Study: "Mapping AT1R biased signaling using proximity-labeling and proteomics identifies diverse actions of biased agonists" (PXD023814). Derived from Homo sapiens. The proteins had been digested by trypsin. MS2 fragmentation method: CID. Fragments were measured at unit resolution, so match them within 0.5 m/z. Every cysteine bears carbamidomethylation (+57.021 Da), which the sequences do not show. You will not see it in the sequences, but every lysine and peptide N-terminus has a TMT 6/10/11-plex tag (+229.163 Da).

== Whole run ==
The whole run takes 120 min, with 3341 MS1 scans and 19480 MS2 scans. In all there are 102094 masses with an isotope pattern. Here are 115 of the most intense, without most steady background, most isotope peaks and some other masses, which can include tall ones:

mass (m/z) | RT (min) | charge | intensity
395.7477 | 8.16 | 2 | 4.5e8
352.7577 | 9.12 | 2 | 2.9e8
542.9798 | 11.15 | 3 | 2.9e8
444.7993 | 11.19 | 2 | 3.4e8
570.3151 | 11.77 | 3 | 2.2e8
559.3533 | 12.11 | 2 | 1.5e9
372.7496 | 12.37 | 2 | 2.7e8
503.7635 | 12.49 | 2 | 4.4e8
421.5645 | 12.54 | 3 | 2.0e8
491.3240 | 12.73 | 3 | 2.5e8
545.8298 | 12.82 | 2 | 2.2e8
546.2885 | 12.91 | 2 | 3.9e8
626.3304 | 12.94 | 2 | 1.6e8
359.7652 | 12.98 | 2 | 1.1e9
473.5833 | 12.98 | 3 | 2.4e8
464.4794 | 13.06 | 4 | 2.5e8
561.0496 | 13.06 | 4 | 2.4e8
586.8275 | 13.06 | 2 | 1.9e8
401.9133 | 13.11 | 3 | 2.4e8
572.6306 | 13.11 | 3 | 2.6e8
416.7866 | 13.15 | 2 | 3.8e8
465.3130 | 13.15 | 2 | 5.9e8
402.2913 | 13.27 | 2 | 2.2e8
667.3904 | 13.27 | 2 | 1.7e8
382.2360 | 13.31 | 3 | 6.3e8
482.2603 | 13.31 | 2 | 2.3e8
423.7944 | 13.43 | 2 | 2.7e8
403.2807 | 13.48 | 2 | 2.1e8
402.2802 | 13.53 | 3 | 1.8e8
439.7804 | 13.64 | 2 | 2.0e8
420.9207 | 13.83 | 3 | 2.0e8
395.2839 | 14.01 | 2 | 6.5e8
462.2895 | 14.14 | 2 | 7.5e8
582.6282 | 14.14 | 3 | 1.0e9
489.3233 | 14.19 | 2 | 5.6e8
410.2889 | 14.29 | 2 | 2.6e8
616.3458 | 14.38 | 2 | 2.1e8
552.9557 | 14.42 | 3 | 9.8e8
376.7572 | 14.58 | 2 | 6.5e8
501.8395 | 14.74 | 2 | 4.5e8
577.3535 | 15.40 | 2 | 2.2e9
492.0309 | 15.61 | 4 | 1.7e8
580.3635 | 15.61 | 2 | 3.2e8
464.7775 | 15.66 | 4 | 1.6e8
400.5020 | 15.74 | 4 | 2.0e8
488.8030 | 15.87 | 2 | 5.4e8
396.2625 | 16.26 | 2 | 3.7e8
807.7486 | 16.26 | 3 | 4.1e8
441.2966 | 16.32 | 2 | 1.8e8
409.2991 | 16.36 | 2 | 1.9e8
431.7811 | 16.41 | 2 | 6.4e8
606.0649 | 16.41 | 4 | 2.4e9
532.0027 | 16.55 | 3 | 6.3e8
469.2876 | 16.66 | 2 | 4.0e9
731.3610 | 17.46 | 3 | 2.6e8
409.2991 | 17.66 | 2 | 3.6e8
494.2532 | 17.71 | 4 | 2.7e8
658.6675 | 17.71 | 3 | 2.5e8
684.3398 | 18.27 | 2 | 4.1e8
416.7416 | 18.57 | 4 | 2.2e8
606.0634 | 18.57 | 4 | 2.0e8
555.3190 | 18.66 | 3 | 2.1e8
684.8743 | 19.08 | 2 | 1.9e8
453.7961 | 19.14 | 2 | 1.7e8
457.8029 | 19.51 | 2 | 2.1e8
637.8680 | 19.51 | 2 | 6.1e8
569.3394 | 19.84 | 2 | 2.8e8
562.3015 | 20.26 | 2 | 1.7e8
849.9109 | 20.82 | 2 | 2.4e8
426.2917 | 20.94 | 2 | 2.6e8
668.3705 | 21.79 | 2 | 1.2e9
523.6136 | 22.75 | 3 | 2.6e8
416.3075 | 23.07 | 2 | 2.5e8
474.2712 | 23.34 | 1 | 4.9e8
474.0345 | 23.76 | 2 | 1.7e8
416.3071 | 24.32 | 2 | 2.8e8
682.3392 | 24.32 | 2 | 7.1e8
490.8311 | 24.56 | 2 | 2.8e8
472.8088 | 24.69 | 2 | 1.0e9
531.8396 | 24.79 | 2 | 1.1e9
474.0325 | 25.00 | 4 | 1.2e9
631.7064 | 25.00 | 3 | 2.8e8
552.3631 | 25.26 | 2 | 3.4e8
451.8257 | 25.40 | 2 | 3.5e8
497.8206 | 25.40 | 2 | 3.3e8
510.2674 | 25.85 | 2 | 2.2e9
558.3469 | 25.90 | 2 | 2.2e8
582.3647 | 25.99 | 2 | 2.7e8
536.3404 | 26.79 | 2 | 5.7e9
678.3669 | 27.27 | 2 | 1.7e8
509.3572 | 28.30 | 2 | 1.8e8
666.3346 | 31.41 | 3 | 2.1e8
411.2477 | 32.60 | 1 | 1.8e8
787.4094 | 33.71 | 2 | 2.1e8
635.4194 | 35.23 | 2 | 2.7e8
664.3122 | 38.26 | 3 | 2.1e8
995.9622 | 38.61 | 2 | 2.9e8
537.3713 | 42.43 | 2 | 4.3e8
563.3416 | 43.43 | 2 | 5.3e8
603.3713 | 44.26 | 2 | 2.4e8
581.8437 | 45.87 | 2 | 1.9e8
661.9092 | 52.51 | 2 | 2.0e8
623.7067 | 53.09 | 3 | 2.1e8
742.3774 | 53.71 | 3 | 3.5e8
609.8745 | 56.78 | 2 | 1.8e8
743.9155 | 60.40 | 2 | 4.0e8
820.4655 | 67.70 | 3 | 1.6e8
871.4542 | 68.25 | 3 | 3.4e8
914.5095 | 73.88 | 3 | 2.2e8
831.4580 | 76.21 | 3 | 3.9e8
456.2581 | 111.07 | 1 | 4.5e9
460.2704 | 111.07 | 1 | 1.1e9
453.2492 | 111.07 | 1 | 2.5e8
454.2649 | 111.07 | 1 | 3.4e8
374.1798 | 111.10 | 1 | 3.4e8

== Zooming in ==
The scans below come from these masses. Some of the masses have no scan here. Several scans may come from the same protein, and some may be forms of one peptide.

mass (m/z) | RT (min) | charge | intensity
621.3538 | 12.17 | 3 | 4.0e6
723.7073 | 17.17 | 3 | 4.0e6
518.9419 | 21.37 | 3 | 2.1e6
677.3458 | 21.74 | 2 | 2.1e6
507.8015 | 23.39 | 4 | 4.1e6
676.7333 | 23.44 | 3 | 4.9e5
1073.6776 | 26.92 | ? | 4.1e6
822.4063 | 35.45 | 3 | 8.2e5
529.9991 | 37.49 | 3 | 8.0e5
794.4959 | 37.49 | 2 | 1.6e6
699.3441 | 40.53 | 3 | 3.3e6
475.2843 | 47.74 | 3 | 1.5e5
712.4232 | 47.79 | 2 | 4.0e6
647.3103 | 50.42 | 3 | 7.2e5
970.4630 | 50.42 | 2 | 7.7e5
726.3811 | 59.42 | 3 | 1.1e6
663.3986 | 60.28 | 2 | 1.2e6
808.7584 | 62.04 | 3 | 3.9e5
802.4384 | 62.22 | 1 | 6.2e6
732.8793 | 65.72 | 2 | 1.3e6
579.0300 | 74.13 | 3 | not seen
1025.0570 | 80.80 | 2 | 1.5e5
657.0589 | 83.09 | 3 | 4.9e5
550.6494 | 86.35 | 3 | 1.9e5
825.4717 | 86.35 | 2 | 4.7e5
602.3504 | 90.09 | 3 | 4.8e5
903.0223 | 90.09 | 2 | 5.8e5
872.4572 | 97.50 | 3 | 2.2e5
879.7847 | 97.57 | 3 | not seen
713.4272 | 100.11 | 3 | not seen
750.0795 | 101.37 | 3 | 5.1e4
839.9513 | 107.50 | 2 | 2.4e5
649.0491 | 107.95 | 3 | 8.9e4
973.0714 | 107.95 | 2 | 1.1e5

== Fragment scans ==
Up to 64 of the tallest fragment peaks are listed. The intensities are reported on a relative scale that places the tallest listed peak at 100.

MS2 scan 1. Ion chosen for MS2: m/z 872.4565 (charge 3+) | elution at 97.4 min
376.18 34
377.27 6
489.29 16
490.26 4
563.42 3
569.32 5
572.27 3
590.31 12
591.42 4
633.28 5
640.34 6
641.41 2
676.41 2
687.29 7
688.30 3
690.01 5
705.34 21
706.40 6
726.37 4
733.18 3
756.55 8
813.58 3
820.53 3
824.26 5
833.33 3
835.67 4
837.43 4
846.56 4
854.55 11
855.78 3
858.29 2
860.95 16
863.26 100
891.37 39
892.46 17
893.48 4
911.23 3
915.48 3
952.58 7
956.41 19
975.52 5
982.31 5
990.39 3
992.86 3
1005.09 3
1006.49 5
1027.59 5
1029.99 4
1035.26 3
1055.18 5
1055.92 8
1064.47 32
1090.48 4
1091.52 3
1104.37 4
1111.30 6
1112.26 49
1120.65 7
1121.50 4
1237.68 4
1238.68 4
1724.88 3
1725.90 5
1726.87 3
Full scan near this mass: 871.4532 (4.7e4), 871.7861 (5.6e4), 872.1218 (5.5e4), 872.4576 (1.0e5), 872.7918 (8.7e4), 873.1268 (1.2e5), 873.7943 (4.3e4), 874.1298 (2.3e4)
Top hit: LLLAGYDDFNCNVWDTLK (prob. 0.99)
From: Guanine nucleotide-binding protein subunit beta-4 (GNB4, Q9HAV0)
Peak identities: b13 2+ at 863.26; y5 at 891.37; y1 at 376.18; b16 2+ at 1064.47; y4 at 705.34; b14 2+ at 956.41; y5 13C at 892.46; y2 at 489.29; y3 at 590.31; y4-H2O at 687.29; b17 2+ at 1120.65; y1 13C at 377.27; y4 13C at 706.40; b4 at 640.34; b7 at 975.52; y9 2+ at 690.01; b3 at 569.32; y2 13C at 490.26; b9 at 1237.68; y3 13C at 591.42; b8 at 1090.48; b8 13C at 1091.52; y6 at 990.39; y3-H2O at 572.27; b13 at 1724.88; b10 2+ at 676.41; b4 13C at 641.41

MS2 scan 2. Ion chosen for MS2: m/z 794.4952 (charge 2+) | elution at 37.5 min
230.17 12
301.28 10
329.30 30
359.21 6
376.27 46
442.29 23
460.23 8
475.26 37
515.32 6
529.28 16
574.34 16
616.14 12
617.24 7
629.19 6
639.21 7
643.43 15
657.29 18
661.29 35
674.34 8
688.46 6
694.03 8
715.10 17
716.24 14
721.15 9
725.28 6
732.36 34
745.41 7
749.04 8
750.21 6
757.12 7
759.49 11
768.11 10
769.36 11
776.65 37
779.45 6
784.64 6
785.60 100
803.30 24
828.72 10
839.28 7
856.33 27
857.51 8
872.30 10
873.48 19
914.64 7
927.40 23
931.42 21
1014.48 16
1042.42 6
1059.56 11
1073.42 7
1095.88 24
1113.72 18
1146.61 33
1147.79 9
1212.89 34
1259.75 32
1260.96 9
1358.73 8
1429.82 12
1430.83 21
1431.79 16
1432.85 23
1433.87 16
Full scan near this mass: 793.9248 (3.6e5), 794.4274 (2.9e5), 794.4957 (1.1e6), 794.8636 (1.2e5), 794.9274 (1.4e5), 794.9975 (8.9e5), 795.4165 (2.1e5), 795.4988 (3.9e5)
Top hit: VLSQQAASVVK (prob. 0.99)
From: Adenylosuccinate lyase (ADSL, P30566)
Peak identities: parent-H2O 2+ at 785.60; y1 at 376.27; y2 at 475.26; y4 at 661.29; b10 at 1212.89; y5 at 732.36; y9 at 1146.61; y10 at 1259.75; b1 at 329.30; b6 at 856.33; y6 at 803.30; b7 at 927.40; b2 at 442.29; y7 at 931.42; b9 at 1113.72; b4 at 657.29; b3 at 529.28; y3 at 574.34; b8 at 1014.48; y4-H2O at 643.43; y8 at 1059.56; a1 at 301.28; y9 13C at 1147.79; b6 13C at 857.51; b6-NH3 at 839.28; y7-NH3 at 914.64; b4-H2O at 639.21; y8-NH3 at 1042.42; a4 at 629.19; y1-NH3 at 359.21

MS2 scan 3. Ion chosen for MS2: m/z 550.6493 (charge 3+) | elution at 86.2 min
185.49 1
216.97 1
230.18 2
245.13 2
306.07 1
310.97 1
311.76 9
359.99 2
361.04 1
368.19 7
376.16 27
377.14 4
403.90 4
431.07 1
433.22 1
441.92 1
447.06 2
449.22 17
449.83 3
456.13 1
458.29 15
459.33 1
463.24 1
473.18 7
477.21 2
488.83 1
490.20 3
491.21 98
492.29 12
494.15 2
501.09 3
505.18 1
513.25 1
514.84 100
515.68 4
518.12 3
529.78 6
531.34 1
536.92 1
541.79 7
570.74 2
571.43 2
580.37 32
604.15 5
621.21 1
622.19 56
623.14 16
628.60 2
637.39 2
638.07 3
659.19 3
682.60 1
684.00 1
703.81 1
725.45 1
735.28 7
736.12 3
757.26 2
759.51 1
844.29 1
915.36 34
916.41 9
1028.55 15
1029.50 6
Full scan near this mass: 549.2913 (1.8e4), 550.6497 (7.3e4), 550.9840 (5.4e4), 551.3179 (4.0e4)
Top hit: LIDWSALMDK (prob. 0.99)
From: Serine/threonine-protein kinase N2 (PKN2, Q16513)
Peak identities: b7 2+ at 514.84; y2 at 491.21; y3 at 622.19; b6 at 915.36; b8 2+ at 580.37; y1 at 376.16; b6-H2O 2+ at 449.22; y3 13C at 623.14; b7 at 1028.55; b6 2+ at 458.29; y2 13C at 492.29; b6 13C at 916.41; y3 2+ at 311.76; y4 2+ at 368.19; y4 at 735.28; y2-H2O at 473.18; b7 13C at 1029.50; y3-H2O at 604.15; y5 2+ at 403.90; y1 13C at 377.14; y4 13C at 736.12

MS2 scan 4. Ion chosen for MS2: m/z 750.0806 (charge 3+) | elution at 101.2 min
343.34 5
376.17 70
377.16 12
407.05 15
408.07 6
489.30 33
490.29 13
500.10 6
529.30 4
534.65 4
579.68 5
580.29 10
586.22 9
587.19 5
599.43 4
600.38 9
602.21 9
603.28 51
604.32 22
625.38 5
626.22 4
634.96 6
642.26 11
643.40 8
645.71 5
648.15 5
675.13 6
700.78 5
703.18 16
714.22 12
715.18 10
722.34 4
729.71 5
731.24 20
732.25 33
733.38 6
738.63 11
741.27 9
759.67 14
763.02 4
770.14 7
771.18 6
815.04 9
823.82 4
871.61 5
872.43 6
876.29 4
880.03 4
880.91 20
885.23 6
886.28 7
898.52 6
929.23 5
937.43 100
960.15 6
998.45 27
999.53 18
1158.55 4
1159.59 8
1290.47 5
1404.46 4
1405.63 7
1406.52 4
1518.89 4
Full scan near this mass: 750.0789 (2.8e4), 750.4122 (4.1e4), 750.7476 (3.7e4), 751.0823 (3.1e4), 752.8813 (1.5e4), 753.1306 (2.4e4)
Top hit: LWIQDLCMDLQNLK (prob. 0.99)
From: Adenylosuccinate lyase (ADSL, P30566)
Peak identities: b13 2+ at 937.43; y1 at 376.17; y3 at 603.28; y2 at 489.30; b6 at 998.45; y3 13C at 604.32; b12 2+ at 880.91; b6 13C at 999.53; b9 2+ at 703.18; b10 2+ at 759.67; y2 13C at 490.29; y1 13C at 377.16; b3 at 642.26; b7 2+ at 580.29; y3-NH3 at 586.22; b2 at 529.30; b7 at 1158.55; b9 at 1404.46

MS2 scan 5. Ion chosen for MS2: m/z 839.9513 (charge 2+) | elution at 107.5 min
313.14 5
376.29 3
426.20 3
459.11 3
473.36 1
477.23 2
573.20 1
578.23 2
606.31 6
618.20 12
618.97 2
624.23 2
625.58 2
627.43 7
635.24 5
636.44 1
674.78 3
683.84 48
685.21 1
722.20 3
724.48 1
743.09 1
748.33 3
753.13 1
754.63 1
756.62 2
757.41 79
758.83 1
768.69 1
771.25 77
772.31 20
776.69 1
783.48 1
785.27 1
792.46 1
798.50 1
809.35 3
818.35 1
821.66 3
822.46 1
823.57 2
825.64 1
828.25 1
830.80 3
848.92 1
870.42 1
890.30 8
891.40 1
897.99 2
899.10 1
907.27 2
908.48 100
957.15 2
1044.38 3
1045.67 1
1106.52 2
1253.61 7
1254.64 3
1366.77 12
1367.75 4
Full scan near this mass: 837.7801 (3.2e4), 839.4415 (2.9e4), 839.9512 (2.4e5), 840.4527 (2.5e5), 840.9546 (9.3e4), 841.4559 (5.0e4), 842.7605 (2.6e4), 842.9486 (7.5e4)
Top hit: YEISSVPTFLFF (prob. 0.99)
From: Glutaredoxin-3 (GLRX3, O76003)
Peak identities: b6 at 908.48; y6 at 771.25; y6 13C at 772.31; b3-NH3 at 618.20; b10 at 1366.77; b6-H2O at 890.30; b9 at 1253.61; y2 at 313.14; b3 at 635.24; b10 13C at 1367.75; b4 at 722.20; y3 at 426.20; b5 at 809.35; y9 at 1044.38; b9 13C at 1254.64; b8 at 1106.52; b6-H2O 13C at 891.40

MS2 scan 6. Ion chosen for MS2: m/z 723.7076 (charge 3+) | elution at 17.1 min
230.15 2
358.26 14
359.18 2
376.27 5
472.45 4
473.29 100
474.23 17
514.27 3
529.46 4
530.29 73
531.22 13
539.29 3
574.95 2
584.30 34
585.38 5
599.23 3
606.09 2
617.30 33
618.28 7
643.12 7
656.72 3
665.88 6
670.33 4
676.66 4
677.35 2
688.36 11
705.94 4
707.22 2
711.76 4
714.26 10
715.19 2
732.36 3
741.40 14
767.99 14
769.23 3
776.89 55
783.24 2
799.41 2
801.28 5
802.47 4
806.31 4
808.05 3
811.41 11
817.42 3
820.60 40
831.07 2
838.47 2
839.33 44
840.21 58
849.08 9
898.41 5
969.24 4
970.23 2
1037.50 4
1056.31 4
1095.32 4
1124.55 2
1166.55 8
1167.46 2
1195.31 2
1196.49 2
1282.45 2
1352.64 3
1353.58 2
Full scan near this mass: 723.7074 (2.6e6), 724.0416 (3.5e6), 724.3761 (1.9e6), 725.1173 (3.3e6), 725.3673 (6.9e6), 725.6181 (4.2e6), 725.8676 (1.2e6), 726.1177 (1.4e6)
Top hit: QPEPSAPTEGEEASGPK (prob. 0.99)
From: Paralemmin-3 (PALM3, A6NDB9)
Peak identities: y2 at 473.29; y3 at 530.29; b13 2+ at 776.89; b6 at 839.33; b14 2+ at 820.60; b3 at 584.30; y4 at 617.30; y2 13C at 474.23; b12 2+ at 741.40; b13-H2O 2+ at 767.99; b1 or y1-H2O at 358.26; y3 13C at 531.22; a6 or b14-H2O 2+ at 811.41; y5 at 688.36; b15 2+ or y15-H2O 2+ at 849.08; b9 at 1166.55; y4 13C at 618.28; y11 2+ at 665.88; y1 at 376.27; b3 13C at 585.38; y5-H2O at 670.33; b8 at 1037.50; b11 at 1352.64; y6 at 817.42; b12-H2O 2+ at 732.36; y4-H2O at 599.23; b9 13C at 1167.46; y6-H2O at 799.41; b11 13C at 1353.58

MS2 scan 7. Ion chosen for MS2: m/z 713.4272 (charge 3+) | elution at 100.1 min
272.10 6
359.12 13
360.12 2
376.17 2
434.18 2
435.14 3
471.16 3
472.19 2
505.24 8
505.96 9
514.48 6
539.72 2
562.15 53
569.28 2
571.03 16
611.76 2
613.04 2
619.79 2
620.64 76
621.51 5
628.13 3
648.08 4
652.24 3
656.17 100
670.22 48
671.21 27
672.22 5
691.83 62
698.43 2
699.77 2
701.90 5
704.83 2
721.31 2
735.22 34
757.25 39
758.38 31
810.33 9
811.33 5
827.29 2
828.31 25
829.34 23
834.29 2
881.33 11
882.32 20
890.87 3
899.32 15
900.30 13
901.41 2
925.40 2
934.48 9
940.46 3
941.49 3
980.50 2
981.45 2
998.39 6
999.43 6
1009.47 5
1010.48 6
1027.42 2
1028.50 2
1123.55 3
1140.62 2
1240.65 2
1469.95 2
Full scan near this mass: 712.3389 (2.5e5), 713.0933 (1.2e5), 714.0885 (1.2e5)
Top hit: IIIEELSLVAASPTLSPR (prob. 0.99)
From: Serine/threonine-protein kinase N2 (PKN2, Q16513)
Peak identities: y13 2+ or b10 2+ at 656.17; b9 2+ at 620.64; b11 2+ at 691.83; y6 at 670.22; y7 at 757.25; b12 2+ at 735.22; y6 13C at 671.21; y8 at 828.31; y9-NH3 at 882.32; b8 2+ at 571.03; y9 at 899.32; y3 at 359.12; y9-H2O or b15-H2O 2+ at 881.33; b16 2+ at 934.48; y8-H2O at 810.33; y2 at 272.10; y10 at 998.39; b7-H2O at 1009.47; b6 at 940.46; b15 2+ at 890.87; y6-H2O at 652.24; y3 13C at 360.12; b4 at 698.43; y10-H2O at 980.50; b3 at 569.28; b8 at 1140.62

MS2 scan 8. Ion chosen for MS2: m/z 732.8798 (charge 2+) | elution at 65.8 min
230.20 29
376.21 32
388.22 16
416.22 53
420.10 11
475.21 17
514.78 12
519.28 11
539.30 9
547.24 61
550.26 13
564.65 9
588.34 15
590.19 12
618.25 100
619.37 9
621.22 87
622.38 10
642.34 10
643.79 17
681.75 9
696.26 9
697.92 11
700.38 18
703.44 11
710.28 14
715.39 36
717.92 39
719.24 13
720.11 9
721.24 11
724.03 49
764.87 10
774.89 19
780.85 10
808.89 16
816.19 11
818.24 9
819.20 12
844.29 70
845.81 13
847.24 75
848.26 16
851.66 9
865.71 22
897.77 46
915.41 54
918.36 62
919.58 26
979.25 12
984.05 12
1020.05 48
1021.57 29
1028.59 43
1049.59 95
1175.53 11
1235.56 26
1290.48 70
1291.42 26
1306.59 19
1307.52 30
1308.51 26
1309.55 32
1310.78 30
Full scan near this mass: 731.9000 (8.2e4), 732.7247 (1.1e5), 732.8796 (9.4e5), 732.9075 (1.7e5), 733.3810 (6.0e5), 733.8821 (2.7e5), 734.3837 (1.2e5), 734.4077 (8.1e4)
Top hit: WMAPEALFDR (prob. 0.99)
From: Fibroblast growth factor receptor 2 (FGFR2, P21802) (or a close relative)
Peak identities: b3 at 618.25; y9 at 1049.59; y5 at 621.22; y7 at 847.24; b5 at 844.29; b9 at 1290.48; y8 at 918.36; b2 at 547.24; b6 at 915.41; b1 at 416.22; parent-H2O 2+ at 724.03; b7 at 1028.59; b4 at 715.39; b9 13C at 1291.42; y7 13C at 848.26; a1 at 388.22; y4 at 550.26; a3 at 590.19; a2 at 519.28; y3-NH3 at 420.10; b8 at 1175.53; y5 13C at 622.38; b3 13C at 619.37

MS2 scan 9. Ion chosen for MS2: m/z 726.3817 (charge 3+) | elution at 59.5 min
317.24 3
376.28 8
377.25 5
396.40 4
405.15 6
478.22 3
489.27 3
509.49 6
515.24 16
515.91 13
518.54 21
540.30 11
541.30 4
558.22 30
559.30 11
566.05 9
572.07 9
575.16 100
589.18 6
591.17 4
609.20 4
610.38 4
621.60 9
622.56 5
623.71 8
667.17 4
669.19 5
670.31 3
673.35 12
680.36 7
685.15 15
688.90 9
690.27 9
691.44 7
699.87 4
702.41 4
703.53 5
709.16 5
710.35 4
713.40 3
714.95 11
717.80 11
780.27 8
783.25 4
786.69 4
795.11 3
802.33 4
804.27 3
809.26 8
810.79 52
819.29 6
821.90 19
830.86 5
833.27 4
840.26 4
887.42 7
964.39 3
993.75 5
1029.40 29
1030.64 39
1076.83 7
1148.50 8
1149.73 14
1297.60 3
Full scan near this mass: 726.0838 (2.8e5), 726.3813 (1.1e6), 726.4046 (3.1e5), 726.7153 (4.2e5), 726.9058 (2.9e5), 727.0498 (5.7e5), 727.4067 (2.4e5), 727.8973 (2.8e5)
Top hit: SPGSPPGPELPIETALDDR (prob. 0.99)
From: Partitioning defective 3 homolog (PARD3, Q8TEW0)
Peak identities: b10 2+ at 575.16; y15 2+ at 810.79; b4 at 558.22; y9 at 1029.40; b9 2+ at 518.54; b15-H2O 2+ or b15-NH3 2+ at 821.90; y9 2+ at 515.24; y12 2+ at 685.15; y6-NH3 at 673.35; b4 13C at 559.30; b4-H2O at 540.30; b10-H2O 2+ at 566.05; y10 2+ or y5-NH3 at 572.07; y6 at 690.27; b7 at 809.26; b11 2+ at 623.71; b10 at 1148.50; y3 at 405.15; y5 at 589.18; y7 at 819.29; b4-H2O 13C at 541.30; b1 at 317.24; y13 2+ at 713.40

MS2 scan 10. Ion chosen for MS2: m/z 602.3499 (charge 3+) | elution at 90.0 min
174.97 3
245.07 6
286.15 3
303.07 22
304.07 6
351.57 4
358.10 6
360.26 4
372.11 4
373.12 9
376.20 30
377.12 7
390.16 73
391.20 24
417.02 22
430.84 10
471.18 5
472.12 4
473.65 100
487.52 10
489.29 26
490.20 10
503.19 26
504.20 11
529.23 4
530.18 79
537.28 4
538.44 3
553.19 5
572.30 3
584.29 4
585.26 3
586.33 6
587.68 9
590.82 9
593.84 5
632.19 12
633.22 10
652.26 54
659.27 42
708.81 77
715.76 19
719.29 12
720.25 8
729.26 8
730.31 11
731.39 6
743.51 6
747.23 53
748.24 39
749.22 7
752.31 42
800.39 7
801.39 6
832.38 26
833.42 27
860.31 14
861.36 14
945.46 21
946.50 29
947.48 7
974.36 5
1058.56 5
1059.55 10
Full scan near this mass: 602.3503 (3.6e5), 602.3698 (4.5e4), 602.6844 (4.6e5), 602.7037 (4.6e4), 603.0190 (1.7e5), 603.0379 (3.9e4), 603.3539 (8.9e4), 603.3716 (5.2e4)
Top hit: IQTFLLLDEISQR (prob. 0.99)
From: ATP-binding cassette sub-family C member 4 (ABCC4, O15439)
Peak identities: b6 2+ at 473.65; b7 2+ at 530.18; b10 2+ at 708.81; y3 at 390.16; b9 2+ at 652.26; y6 at 747.23; b11 2+ at 752.31; b5 at 832.38; y4 at 503.19; y3 13C at 391.20; y2 at 303.07; b6 at 945.46; y7 at 860.31; y5 at 632.19; b4 at 719.29; y4 13C at 504.20; y8 2+ at 487.52; y7 2+ at 430.84; b8 2+ at 587.68; y3-NH3 at 373.12; y6-H2O at 729.26; b7 at 1058.56; b2 at 471.18; y3-H2O at 372.11; y1 at 174.97; b3 at 572.30

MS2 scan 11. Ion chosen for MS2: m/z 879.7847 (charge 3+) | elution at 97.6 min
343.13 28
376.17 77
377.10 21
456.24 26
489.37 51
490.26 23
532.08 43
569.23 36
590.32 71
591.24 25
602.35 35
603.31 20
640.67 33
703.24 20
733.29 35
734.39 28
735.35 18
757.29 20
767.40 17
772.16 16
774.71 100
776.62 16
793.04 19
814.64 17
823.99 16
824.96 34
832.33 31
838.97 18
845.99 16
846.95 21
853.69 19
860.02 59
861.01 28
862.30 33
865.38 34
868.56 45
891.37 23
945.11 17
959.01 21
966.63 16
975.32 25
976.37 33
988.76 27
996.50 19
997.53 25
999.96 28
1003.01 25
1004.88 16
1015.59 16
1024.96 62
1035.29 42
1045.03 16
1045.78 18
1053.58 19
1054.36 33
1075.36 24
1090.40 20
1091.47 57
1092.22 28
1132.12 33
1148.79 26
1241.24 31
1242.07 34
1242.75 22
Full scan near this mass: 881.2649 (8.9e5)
Compared with scan 1, the neutral mass is about 21.98 Da heavier. The peaks in common include scan 1's b3, b7, b8, y1, y2 and y3. Moved by the same mass, divided by the ion's charge: scan 1's b16 2+ to 1075.36.
Top hit: LLLAGYDDFNCNVWDTLK + a sodium ion in place of a proton (+21.982 Da) (site open) (prob. 0.90)
From: Guanine nucleotide-binding protein subunit beta-4 (GNB4, Q9HAV0)
Peak identities: y10 2+ at 774.71; y1 at 376.17; y3 at 590.32; b15 2+ at 1024.96; y16 2+ at 1091.47; y2 at 489.37; y15 2+ at 1035.29; b3 at 569.23; y11 2+ at 832.33; b1 at 343.13; b2 at 456.24; y3 13C at 591.24; b7 at 975.32; b16 2+ at 1075.36; y1 13C at 377.10; b8 at 1090.40; b15-H2O 2+ at 1015.59

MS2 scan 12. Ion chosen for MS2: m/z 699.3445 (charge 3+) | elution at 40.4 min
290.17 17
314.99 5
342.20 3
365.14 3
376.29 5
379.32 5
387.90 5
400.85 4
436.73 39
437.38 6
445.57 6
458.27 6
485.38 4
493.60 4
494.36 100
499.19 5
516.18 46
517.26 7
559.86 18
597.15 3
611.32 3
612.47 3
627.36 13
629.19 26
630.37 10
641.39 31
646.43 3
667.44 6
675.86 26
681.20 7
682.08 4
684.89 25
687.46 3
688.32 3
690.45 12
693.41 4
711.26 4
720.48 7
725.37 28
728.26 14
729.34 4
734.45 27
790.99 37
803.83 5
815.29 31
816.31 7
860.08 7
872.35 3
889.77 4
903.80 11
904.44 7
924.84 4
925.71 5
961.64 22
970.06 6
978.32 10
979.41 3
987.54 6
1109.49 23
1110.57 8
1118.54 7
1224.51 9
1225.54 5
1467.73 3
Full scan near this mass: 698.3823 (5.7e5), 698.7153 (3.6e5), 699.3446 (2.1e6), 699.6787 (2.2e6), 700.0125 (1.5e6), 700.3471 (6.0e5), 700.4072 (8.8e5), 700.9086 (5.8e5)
Top hit: RLEEDDMYSVLPEDR (prob. 0.99)
From: ATP-binding cassette sub-family C member 4 (ABCC4, O15439)
Peak identities: b6 2+ at 494.36; y4 at 516.18; b5 2+ at 436.73; b11 2+ at 790.99; y7 at 815.29; b8 2+ at 641.39; b10-H2O 2+ at 725.37; b10 2+ at 734.45; y5 at 629.19; b9-H2O 2+ at 675.86; b9 2+ at 684.89; y9 at 1109.49; b14 2+ at 961.64; b7 2+ at 559.86; y2 at 290.17; y6 at 728.26; b13 2+ at 903.80; y5 13C at 630.37; y8 at 978.32; y10 at 1224.51; y9 13C at 1110.57; y7 13C at 816.31; b7 at 1118.54; y4 13C at 517.26; b6 at 987.54; y10 13C at 1225.54; b4 2+ at 379.32; y6-NH3 at 711.26; b5 at 872.35; b10 at 1467.73; y8 13C at 979.41

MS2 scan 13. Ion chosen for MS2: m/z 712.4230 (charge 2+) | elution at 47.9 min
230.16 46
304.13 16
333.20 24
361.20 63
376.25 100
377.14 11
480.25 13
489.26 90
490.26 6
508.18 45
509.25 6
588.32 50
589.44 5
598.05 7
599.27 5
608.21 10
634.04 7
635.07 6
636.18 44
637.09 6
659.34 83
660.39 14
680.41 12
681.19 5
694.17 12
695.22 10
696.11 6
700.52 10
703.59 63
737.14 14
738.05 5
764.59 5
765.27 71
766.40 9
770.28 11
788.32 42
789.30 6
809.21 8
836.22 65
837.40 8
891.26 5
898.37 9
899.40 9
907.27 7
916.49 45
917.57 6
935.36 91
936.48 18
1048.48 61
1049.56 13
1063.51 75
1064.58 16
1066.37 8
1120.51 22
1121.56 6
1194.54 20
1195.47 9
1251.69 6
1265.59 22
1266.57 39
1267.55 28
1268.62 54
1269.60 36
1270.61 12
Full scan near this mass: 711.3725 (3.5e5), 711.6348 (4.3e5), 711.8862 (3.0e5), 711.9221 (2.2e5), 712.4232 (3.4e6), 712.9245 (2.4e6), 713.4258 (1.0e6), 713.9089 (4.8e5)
Top hit: MFQEAVIK (prob. 0.99)
From: Protein EFR3 homolog B (EFR3B, Q9Y2G0)
Peak identities: y1 at 376.25; b6 at 935.36; y2 at 489.26; y4 at 659.34; y7 at 1063.51; b4 at 765.27; b5 at 836.22; b1 at 361.20; parent-H2O 2+ at 703.59; b7 at 1048.48; y3 at 588.32; y6 at 916.49; b2 at 508.18; b3 at 636.18; y5 at 788.32; a1 at 333.20; b6 13C at 936.48; y7 13C at 1064.58; y4 13C at 660.39; a2 at 480.25; b7 13C at 1049.56; y1 13C at 377.14; a3 at 608.21; b4 13C at 766.40; y6-NH3 at 899.40; y6-H2O at 898.37; b5 13C at 837.40; y5 13C at 789.30; b2 13C at 509.25; b3 13C at 637.09; y6 13C at 917.57; y3 13C at 589.44

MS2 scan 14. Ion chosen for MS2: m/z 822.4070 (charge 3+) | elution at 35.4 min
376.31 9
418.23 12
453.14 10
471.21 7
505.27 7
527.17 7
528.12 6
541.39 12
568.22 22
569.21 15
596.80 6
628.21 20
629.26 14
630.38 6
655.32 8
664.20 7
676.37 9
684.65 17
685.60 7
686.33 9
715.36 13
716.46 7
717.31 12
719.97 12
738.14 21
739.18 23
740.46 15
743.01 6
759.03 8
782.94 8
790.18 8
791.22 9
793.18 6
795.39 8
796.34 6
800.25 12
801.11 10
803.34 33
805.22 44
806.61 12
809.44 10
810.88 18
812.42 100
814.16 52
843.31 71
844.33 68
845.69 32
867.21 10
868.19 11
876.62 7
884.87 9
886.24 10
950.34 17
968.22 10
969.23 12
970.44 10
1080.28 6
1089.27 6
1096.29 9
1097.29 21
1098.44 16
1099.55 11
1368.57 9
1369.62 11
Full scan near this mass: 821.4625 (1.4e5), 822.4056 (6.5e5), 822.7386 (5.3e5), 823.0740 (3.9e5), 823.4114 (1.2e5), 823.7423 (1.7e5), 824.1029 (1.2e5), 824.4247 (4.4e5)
Top hit: STPLSQPSAN(deam)GVQTEGLDYDR (prob. 0.80); STPLSQ(deam)PSANGVQTEGLDYDR (prob. 0.10); STPLSQPSANGVQ(deam)TEGLDYDR (prob. 0.05)
From: Protein enabled homolog (ENAH, Q8N8S7)
Peak identities, taking the likeliest candidate: b6 at 843.31; y4 at 568.22; y6 at 738.14; b4 at 628.21; y12 2+ at 684.65; y8-H2O at 950.34; b13-H2O 2+ at 740.46; b5 at 715.36; y13 2+ at 719.97; b2 at 418.23; b14 2+ at 800.25; b12 at 1369.62; y7 at 867.21; y8 at 968.22; y3 at 453.14; y9 at 1096.29; b12-H2O 2+ at 676.37; y5-NH3 at 664.20; b5 13C at 716.46

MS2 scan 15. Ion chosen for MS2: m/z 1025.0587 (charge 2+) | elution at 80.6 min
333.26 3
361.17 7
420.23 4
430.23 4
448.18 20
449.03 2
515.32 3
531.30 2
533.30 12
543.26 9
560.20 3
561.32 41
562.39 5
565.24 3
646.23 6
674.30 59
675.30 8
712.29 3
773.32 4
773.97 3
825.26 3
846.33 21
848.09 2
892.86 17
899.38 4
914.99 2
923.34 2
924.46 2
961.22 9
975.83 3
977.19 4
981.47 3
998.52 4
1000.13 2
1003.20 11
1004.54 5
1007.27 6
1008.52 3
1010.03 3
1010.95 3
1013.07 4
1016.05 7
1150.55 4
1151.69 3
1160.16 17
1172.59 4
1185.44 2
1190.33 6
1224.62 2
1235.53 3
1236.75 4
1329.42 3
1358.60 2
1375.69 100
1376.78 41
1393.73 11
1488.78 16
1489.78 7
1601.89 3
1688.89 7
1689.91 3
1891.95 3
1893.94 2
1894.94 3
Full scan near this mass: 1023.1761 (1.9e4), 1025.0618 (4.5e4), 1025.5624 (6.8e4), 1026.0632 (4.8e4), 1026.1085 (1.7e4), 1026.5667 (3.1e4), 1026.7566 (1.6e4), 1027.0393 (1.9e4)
Top hit: MSIIPQEPVLFTGTMR (prob. 0.99)
From: ATP-binding cassette sub-family C member 4 (ABCC4, O15439)
Peak identities: y12 at 1375.69; b4 at 674.30; y12 13C at 1376.78; b3 at 561.32; b2 at 448.18; y13 at 1488.78; a3 at 533.30; b3-H2O at 543.26; b4 13C at 675.30; parent-H2O 2+ at 1016.05; y15 at 1688.89; y13 13C at 1489.78; b1 at 361.17; b3 13C at 562.39; y9-NH3 at 1004.54; y10 at 1150.55; b2-H2O at 430.23; a2 at 420.23; b6 at 899.38; y5 at 565.24; y14 at 1601.89; y10 13C at 1151.69; y15 13C at 1689.91; a1 at 333.26; y6 at 712.29; y7 at 825.26; y8 at 924.46; b9 at 1224.62; y12-NH3 at 1358.60; b2 13C at 449.03

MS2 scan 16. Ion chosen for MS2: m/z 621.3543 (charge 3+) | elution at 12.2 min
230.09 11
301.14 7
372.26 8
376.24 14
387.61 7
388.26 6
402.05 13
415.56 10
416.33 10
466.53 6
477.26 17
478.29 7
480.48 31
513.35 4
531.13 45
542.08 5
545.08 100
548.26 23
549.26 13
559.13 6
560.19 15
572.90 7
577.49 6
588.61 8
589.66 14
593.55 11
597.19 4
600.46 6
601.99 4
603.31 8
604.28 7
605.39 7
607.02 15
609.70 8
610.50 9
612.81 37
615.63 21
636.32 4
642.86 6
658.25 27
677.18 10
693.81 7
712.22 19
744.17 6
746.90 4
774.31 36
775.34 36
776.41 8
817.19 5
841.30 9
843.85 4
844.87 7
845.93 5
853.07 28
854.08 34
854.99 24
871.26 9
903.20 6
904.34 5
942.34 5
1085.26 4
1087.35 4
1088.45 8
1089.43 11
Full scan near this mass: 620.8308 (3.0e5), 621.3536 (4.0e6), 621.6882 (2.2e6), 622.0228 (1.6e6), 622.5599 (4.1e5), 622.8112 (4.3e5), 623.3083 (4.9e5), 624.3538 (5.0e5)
Top hit: KGGEEEPEATK (prob. 0.99)
From: Paralemmin-3 (PALM3, A6NDB9)
Peak identities: b6 2+ at 545.08; y5 at 774.31; b5 2+ at 480.48; b8 2+ at 658.25; y3 at 548.26; parent-H2O 3+ at 615.63; y2 at 477.26; y1 at 376.24; b7 2+ at 593.55; b4 2+ at 415.56; y4 at 677.18; b6 at 1088.45; y9 2+ at 609.70; y5 2+ at 387.61; y2 13C at 478.29

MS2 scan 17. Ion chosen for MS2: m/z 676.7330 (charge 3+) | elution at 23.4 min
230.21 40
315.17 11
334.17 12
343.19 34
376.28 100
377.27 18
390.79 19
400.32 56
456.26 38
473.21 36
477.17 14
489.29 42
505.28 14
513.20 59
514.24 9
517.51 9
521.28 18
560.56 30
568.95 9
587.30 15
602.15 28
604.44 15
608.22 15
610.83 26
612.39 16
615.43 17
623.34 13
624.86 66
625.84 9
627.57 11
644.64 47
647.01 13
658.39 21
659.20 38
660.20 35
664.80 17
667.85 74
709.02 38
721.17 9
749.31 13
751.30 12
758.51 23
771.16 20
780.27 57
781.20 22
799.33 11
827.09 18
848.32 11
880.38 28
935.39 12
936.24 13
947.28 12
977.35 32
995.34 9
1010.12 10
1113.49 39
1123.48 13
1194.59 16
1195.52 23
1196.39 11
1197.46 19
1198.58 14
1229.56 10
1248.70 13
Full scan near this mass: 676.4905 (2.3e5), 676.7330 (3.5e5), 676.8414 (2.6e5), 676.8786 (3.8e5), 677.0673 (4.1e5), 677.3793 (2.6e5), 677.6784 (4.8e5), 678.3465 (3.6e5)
Top hit: KPDFSSQPAVHK (prob. 0.99)
From: Fibroblast growth factor receptor 2 (FGFR2, P21802)
Peak identities: y1 at 376.28; b7 2+ at 624.86; y2 at 513.20; y5 at 780.27; b3 2+ at 400.32; b9 2+ at 709.02; b2 2+ at 343.19; b10 2+ at 758.51; y5 13C at 781.20; y5 2+ at 390.79; y1 13C at 377.27; b11 2+ at 827.09; y9 2+ at 615.43; y3 at 612.39; b1 at 587.30; b10-H2O 2+ at 749.31; b7 at 1248.70; b3 at 799.33; y9 at 1229.56; y11 2+ at 721.17; y2 13C at 514.24; b5 2+ at 517.51; y7 at 995.34

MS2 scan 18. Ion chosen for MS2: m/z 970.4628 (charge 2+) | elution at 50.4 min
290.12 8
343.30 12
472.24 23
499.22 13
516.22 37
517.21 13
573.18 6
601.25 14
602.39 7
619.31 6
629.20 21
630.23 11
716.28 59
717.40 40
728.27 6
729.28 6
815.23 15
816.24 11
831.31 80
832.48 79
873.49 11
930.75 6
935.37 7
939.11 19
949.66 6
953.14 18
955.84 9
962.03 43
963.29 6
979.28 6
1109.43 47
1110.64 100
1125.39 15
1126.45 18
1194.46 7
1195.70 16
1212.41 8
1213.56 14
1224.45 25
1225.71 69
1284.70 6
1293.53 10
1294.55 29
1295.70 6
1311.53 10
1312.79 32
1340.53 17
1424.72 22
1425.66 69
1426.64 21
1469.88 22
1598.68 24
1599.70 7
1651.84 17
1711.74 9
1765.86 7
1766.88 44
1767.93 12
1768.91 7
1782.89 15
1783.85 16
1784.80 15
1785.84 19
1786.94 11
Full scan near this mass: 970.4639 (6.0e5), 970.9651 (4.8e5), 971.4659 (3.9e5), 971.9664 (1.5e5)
Relative to scan 12, the neutral mass is about 156.10 Da lighter. Shared peaks include scan 12's y2, y4, y5, y6, y7, y9 and y10. Moved by the same mass: that scan's b5 to 716.28 (b4 here), b6 to 831.31 (b5 here), b10 to 1311.53 (b9 here).
Top hit: LEEDDMYSVLPEDR (prob. 0.99)
From: ATP-binding cassette sub-family C member 4 (ABCC4, O15439)
Peak identities: b5 at 831.31; b4 at 716.28; y9 at 1109.43; y4 at 516.22; y10 at 1224.45; b2 at 472.24; b10 at 1424.72; y5 at 629.20; y7 at 815.23; b7 at 1125.39; b3 at 601.25; y4-NH3 at 499.22; y4 13C at 517.21; b1 at 343.30; y5 13C at 630.23; b9-H2O at 1293.53; b9 at 1311.53; y2 at 290.12; b8 at 1212.41; b8-H2O at 1194.46; b13 at 1765.86; b3 13C at 602.39; a3 at 573.18; y6 at 728.27

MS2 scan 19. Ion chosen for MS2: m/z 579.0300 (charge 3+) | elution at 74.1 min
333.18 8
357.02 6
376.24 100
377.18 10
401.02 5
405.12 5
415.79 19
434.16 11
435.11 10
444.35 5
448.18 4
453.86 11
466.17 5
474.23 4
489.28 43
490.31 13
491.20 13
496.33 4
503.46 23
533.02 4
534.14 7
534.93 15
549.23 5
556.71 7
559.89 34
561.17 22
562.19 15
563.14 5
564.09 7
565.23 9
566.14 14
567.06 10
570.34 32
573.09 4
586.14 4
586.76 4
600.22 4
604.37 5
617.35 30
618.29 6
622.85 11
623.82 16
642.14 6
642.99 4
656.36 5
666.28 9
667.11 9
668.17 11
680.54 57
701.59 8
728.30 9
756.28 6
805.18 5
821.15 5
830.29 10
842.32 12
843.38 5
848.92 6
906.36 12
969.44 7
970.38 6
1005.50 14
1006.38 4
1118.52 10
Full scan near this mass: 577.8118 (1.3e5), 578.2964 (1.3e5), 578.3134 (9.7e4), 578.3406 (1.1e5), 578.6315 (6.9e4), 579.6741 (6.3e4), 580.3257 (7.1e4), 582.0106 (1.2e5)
Top hit: TVLIGEYLQIK (prob. 0.99)
From: Fibroblast growth factor receptor 2 (FGFR2, P21802)
Peak identities: y1 at 376.24; b10 2+ at 680.54; y2 at 489.28; b8 2+ at 559.89; y3 at 617.35; b7 2+ at 503.46; b9 2+ at 623.82; b7 at 1005.50; y2 13C at 490.31; b6 at 842.32; b8 at 1118.52; y1 13C at 377.18; y3 13C at 618.29; b4 at 656.36; b6 13C at 843.38; b7 13C at 1006.38

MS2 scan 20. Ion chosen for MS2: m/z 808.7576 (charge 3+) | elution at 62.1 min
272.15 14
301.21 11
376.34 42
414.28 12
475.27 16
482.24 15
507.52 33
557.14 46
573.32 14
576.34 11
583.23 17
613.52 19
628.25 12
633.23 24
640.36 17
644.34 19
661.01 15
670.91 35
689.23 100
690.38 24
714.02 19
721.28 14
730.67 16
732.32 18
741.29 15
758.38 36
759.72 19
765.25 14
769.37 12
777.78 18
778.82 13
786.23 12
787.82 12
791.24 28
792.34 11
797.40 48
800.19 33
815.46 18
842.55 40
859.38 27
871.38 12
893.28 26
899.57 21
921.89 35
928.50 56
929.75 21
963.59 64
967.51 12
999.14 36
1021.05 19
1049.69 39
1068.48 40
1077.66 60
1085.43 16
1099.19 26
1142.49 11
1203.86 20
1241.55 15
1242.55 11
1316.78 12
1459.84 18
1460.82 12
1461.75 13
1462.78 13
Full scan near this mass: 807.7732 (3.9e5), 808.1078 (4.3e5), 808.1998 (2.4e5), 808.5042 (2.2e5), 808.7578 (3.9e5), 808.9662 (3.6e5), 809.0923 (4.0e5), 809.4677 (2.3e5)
Top hit: AMMHALEVLNSQETGPTLPR (prob. 0.99)
From: Protein enabled homolog (ENAH, Q8N8S7)
Peak identities: b8 2+ at 557.14; b13 2+ at 842.55; b15 2+ at 921.89; b7 2+ at 507.52; b14 2+ at 893.28; b11 2+ at 714.02; b9 2+ at 613.52; b12 2+ at 777.78; y5 at 583.23; y6 at 640.36; y10 at 1085.43; y7 at 741.29; y2 at 272.15; b2-H2O at 414.28; b1 at 301.21

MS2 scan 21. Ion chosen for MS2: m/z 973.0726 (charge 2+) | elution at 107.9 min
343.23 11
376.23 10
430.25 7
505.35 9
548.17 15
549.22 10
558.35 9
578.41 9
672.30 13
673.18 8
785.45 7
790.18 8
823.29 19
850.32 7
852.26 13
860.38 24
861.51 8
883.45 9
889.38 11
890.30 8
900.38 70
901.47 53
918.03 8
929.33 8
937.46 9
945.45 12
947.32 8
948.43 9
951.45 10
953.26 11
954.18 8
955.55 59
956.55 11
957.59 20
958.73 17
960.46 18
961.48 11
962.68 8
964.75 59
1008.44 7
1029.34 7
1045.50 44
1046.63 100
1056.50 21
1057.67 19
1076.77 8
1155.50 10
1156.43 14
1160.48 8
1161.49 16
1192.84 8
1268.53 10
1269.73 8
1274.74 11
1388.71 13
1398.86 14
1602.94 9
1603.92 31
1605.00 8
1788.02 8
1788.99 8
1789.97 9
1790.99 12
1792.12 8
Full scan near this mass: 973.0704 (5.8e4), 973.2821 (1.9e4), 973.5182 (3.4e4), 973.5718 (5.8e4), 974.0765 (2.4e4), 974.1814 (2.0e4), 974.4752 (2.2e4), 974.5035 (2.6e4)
Top hit: LSQNLDGVVIELLFR (prob. 0.99)
From: Protein EFR3 homolog B (EFR3B, Q9Y2G0)
Peak identities: b6 at 900.38; y9 at 1045.50; b8 at 1056.50; b7 at 957.59; y4 at 548.17; b4 at 672.30; b1 at 343.23; y7 at 889.38; b9 at 1155.50; b10 at 1268.53; b6-NH3 at 883.45; b3 at 558.35; y14 at 1602.94; y10 at 1160.48; b5 at 785.45; b2 at 430.25

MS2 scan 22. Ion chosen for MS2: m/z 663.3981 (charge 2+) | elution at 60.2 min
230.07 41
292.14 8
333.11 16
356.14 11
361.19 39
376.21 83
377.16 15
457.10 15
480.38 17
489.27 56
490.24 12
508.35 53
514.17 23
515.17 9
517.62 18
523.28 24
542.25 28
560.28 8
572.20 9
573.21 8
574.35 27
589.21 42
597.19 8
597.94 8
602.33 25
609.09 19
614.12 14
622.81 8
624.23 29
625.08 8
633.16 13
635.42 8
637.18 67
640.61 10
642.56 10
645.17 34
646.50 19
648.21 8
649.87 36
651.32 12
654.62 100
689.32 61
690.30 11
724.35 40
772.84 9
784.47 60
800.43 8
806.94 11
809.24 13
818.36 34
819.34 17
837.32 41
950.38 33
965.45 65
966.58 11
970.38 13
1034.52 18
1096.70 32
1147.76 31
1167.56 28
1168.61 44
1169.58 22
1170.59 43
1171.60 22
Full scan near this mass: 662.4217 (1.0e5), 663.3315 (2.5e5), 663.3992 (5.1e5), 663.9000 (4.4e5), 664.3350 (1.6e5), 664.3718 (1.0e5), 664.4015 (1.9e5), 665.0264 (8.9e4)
Top hit: MFESILK (prob. 0.99)
From: ATP-binding cassette sub-family C member 4 (ABCC4, O15439)
Peak identities: parent-H2O 2+ at 654.62; y1 at 376.21; b3 at 637.18; y6 at 965.45; y4 at 689.32; y2 at 489.27; b5 at 837.32; b4 at 724.35; b1 at 361.19; y5 at 818.36; b6 at 950.38; y3 at 602.33; a1 at 333.11; y1 13C at 377.16; y6 13C at 966.58; y4 13C at 690.30; y5-H2O at 800.43

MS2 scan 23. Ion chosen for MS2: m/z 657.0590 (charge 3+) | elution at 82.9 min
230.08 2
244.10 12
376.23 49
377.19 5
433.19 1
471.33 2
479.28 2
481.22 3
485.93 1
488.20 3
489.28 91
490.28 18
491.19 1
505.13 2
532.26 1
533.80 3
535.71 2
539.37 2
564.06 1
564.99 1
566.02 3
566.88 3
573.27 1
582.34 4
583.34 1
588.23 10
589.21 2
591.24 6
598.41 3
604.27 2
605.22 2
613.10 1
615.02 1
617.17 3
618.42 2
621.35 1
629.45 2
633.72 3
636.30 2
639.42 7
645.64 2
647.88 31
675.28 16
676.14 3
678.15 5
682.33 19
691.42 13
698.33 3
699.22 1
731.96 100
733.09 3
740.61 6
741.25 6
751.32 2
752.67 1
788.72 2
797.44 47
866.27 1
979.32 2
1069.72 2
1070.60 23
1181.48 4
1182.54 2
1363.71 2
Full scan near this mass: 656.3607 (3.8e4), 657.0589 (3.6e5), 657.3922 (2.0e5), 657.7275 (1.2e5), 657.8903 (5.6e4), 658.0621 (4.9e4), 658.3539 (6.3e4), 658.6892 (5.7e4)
Top hit: FSTISTLSDISVLK (prob. 0.99)
From: Protein EFR3 homolog B (EFR3B, Q9Y2G0)
Peak identities: b12-H2O 2+ at 731.96; y2 at 489.28; y1 at 376.23; b13 2+ or y13 2+ at 797.44; b10 2+ at 647.88; b11-H2O 2+ at 682.33; y4 at 675.28; b11 2+ at 691.42; y3 at 588.23; b9 2+ at 591.24; b4 at 678.15; b9 at 1181.48; b9-H2O 2+ at 582.34; y4 13C at 676.14; b8 2+ at 533.80; b7-H2O 2+ at 481.22; b9 13C at 1182.54; y3 13C at 589.21; y2-H2O at 471.33

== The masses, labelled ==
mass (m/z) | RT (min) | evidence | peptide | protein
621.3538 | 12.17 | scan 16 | KGGEEEPEATK | PALM3
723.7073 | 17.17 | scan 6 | QPEPSAPTEGEEASGPK | PALM3
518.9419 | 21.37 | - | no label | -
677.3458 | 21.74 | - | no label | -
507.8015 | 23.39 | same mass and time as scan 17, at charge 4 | KPDFSSQPAVHK | FGFR2
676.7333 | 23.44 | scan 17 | KPDFSSQPAVHK | FGFR2
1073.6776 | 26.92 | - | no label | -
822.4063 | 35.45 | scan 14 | STPLSQPSAN(deam)GVQTEGLDYDR (site uncertain) | ENAH
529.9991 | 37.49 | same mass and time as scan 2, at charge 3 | VLSQQAASVVK | ADSL
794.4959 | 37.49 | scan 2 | VLSQQAASVVK | ADSL
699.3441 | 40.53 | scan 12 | RLEEDDMYSVLPEDR | ABCC4
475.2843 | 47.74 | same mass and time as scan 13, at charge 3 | MFQEAVIK | EFR3B
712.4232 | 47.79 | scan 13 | MFQEAVIK | EFR3B
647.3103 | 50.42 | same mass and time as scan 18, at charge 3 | LEEDDMYSVLPEDR | ABCC4
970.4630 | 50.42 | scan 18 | LEEDDMYSVLPEDR | ABCC4
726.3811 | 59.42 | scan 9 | SPGSPPGPELPIETALDDR | PARD3
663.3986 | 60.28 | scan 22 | MFESILK | ABCC4
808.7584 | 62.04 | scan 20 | AMMHALEVLNSQETGPTLPR | ENAH
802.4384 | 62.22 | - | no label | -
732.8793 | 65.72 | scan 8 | WMAPEALFDR | FGFR2 (or a close relative)
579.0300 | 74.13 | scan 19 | TVLIGEYLQIK | FGFR2
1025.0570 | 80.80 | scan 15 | MSIIPQEPVLFTGTMR | ABCC4
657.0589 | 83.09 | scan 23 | FSTISTLSDISVLK | EFR3B
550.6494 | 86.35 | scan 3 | LIDWSALMDK | PKN2
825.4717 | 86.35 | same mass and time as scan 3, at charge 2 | LIDWSALMDK | PKN2
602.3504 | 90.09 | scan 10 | IQTFLLLDEISQR | ABCC4
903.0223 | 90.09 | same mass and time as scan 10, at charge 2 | IQTFLLLDEISQR | ABCC4
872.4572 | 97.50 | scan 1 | LLLAGYDDFNCNVWDTLK | GNB4
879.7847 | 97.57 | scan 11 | LLLAGYDDFNCNVWDTLK plus a sodium ion in place of a proton (+21.982 Da), site not determined | GNB4
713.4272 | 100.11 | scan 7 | IIIEELSLVAASPTLSPR | PKN2
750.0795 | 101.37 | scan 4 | LWIQDLCMDLQNLK | ADSL
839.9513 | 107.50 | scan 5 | YEISSVPTFLFF | GLRX3
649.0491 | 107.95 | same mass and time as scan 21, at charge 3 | LSQNLDGVVIELLFR | EFR3B
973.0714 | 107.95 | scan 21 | LSQNLDGVVIELLFR | EFR3B

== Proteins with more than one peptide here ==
- Scans 2 and 4: 2 peptides of Adenylosuccinate lyase (ADSL, P30566). These scans cover residues 174-187 and 405-415 of its 484 residues.
- Scans 3 and 7: 2 peptides of Serine/threonine-protein kinase N2 (PKN2, Q16513). These scans cover residues 291-308 and 918-927 of its 984 residues.
- Scans 6 and 16: 2 peptides of Paralemmin-3 (PALM3, A6NDB9). These scans cover residues 491-501 and 647-663 of its 673 residues.
- Scans 8, 17 and 19: 3 peptides of Fibroblast growth factor receptor 2 (FGFR2, P21802). These scans cover residues 85-95, 406-417 and 669-678 of its 821 residues. 1 of the peptides could also come from a close relative.
- Scans 10, 12, 15, 18 and 22: 5 peptides of ATP-binding cassette sub-family C member 4 (ABCC4, O15439). These scans cover residues 38-52, 386-398, 801-807 and 1117-1132 of its 1325 residues.
- Scans 13, 21 and 23: 3 peptides of Protein EFR3 homolog B (EFR3B, Q9Y2G0). These scans cover residues 373-380, 491-504 and 642-656 of its 817 residues.
- Scans 14 and 20: 2 peptides of Protein enabled homolog (ENAH, Q8N8S7). These scans cover residues 103-122 and 537-557 of its 591 residues.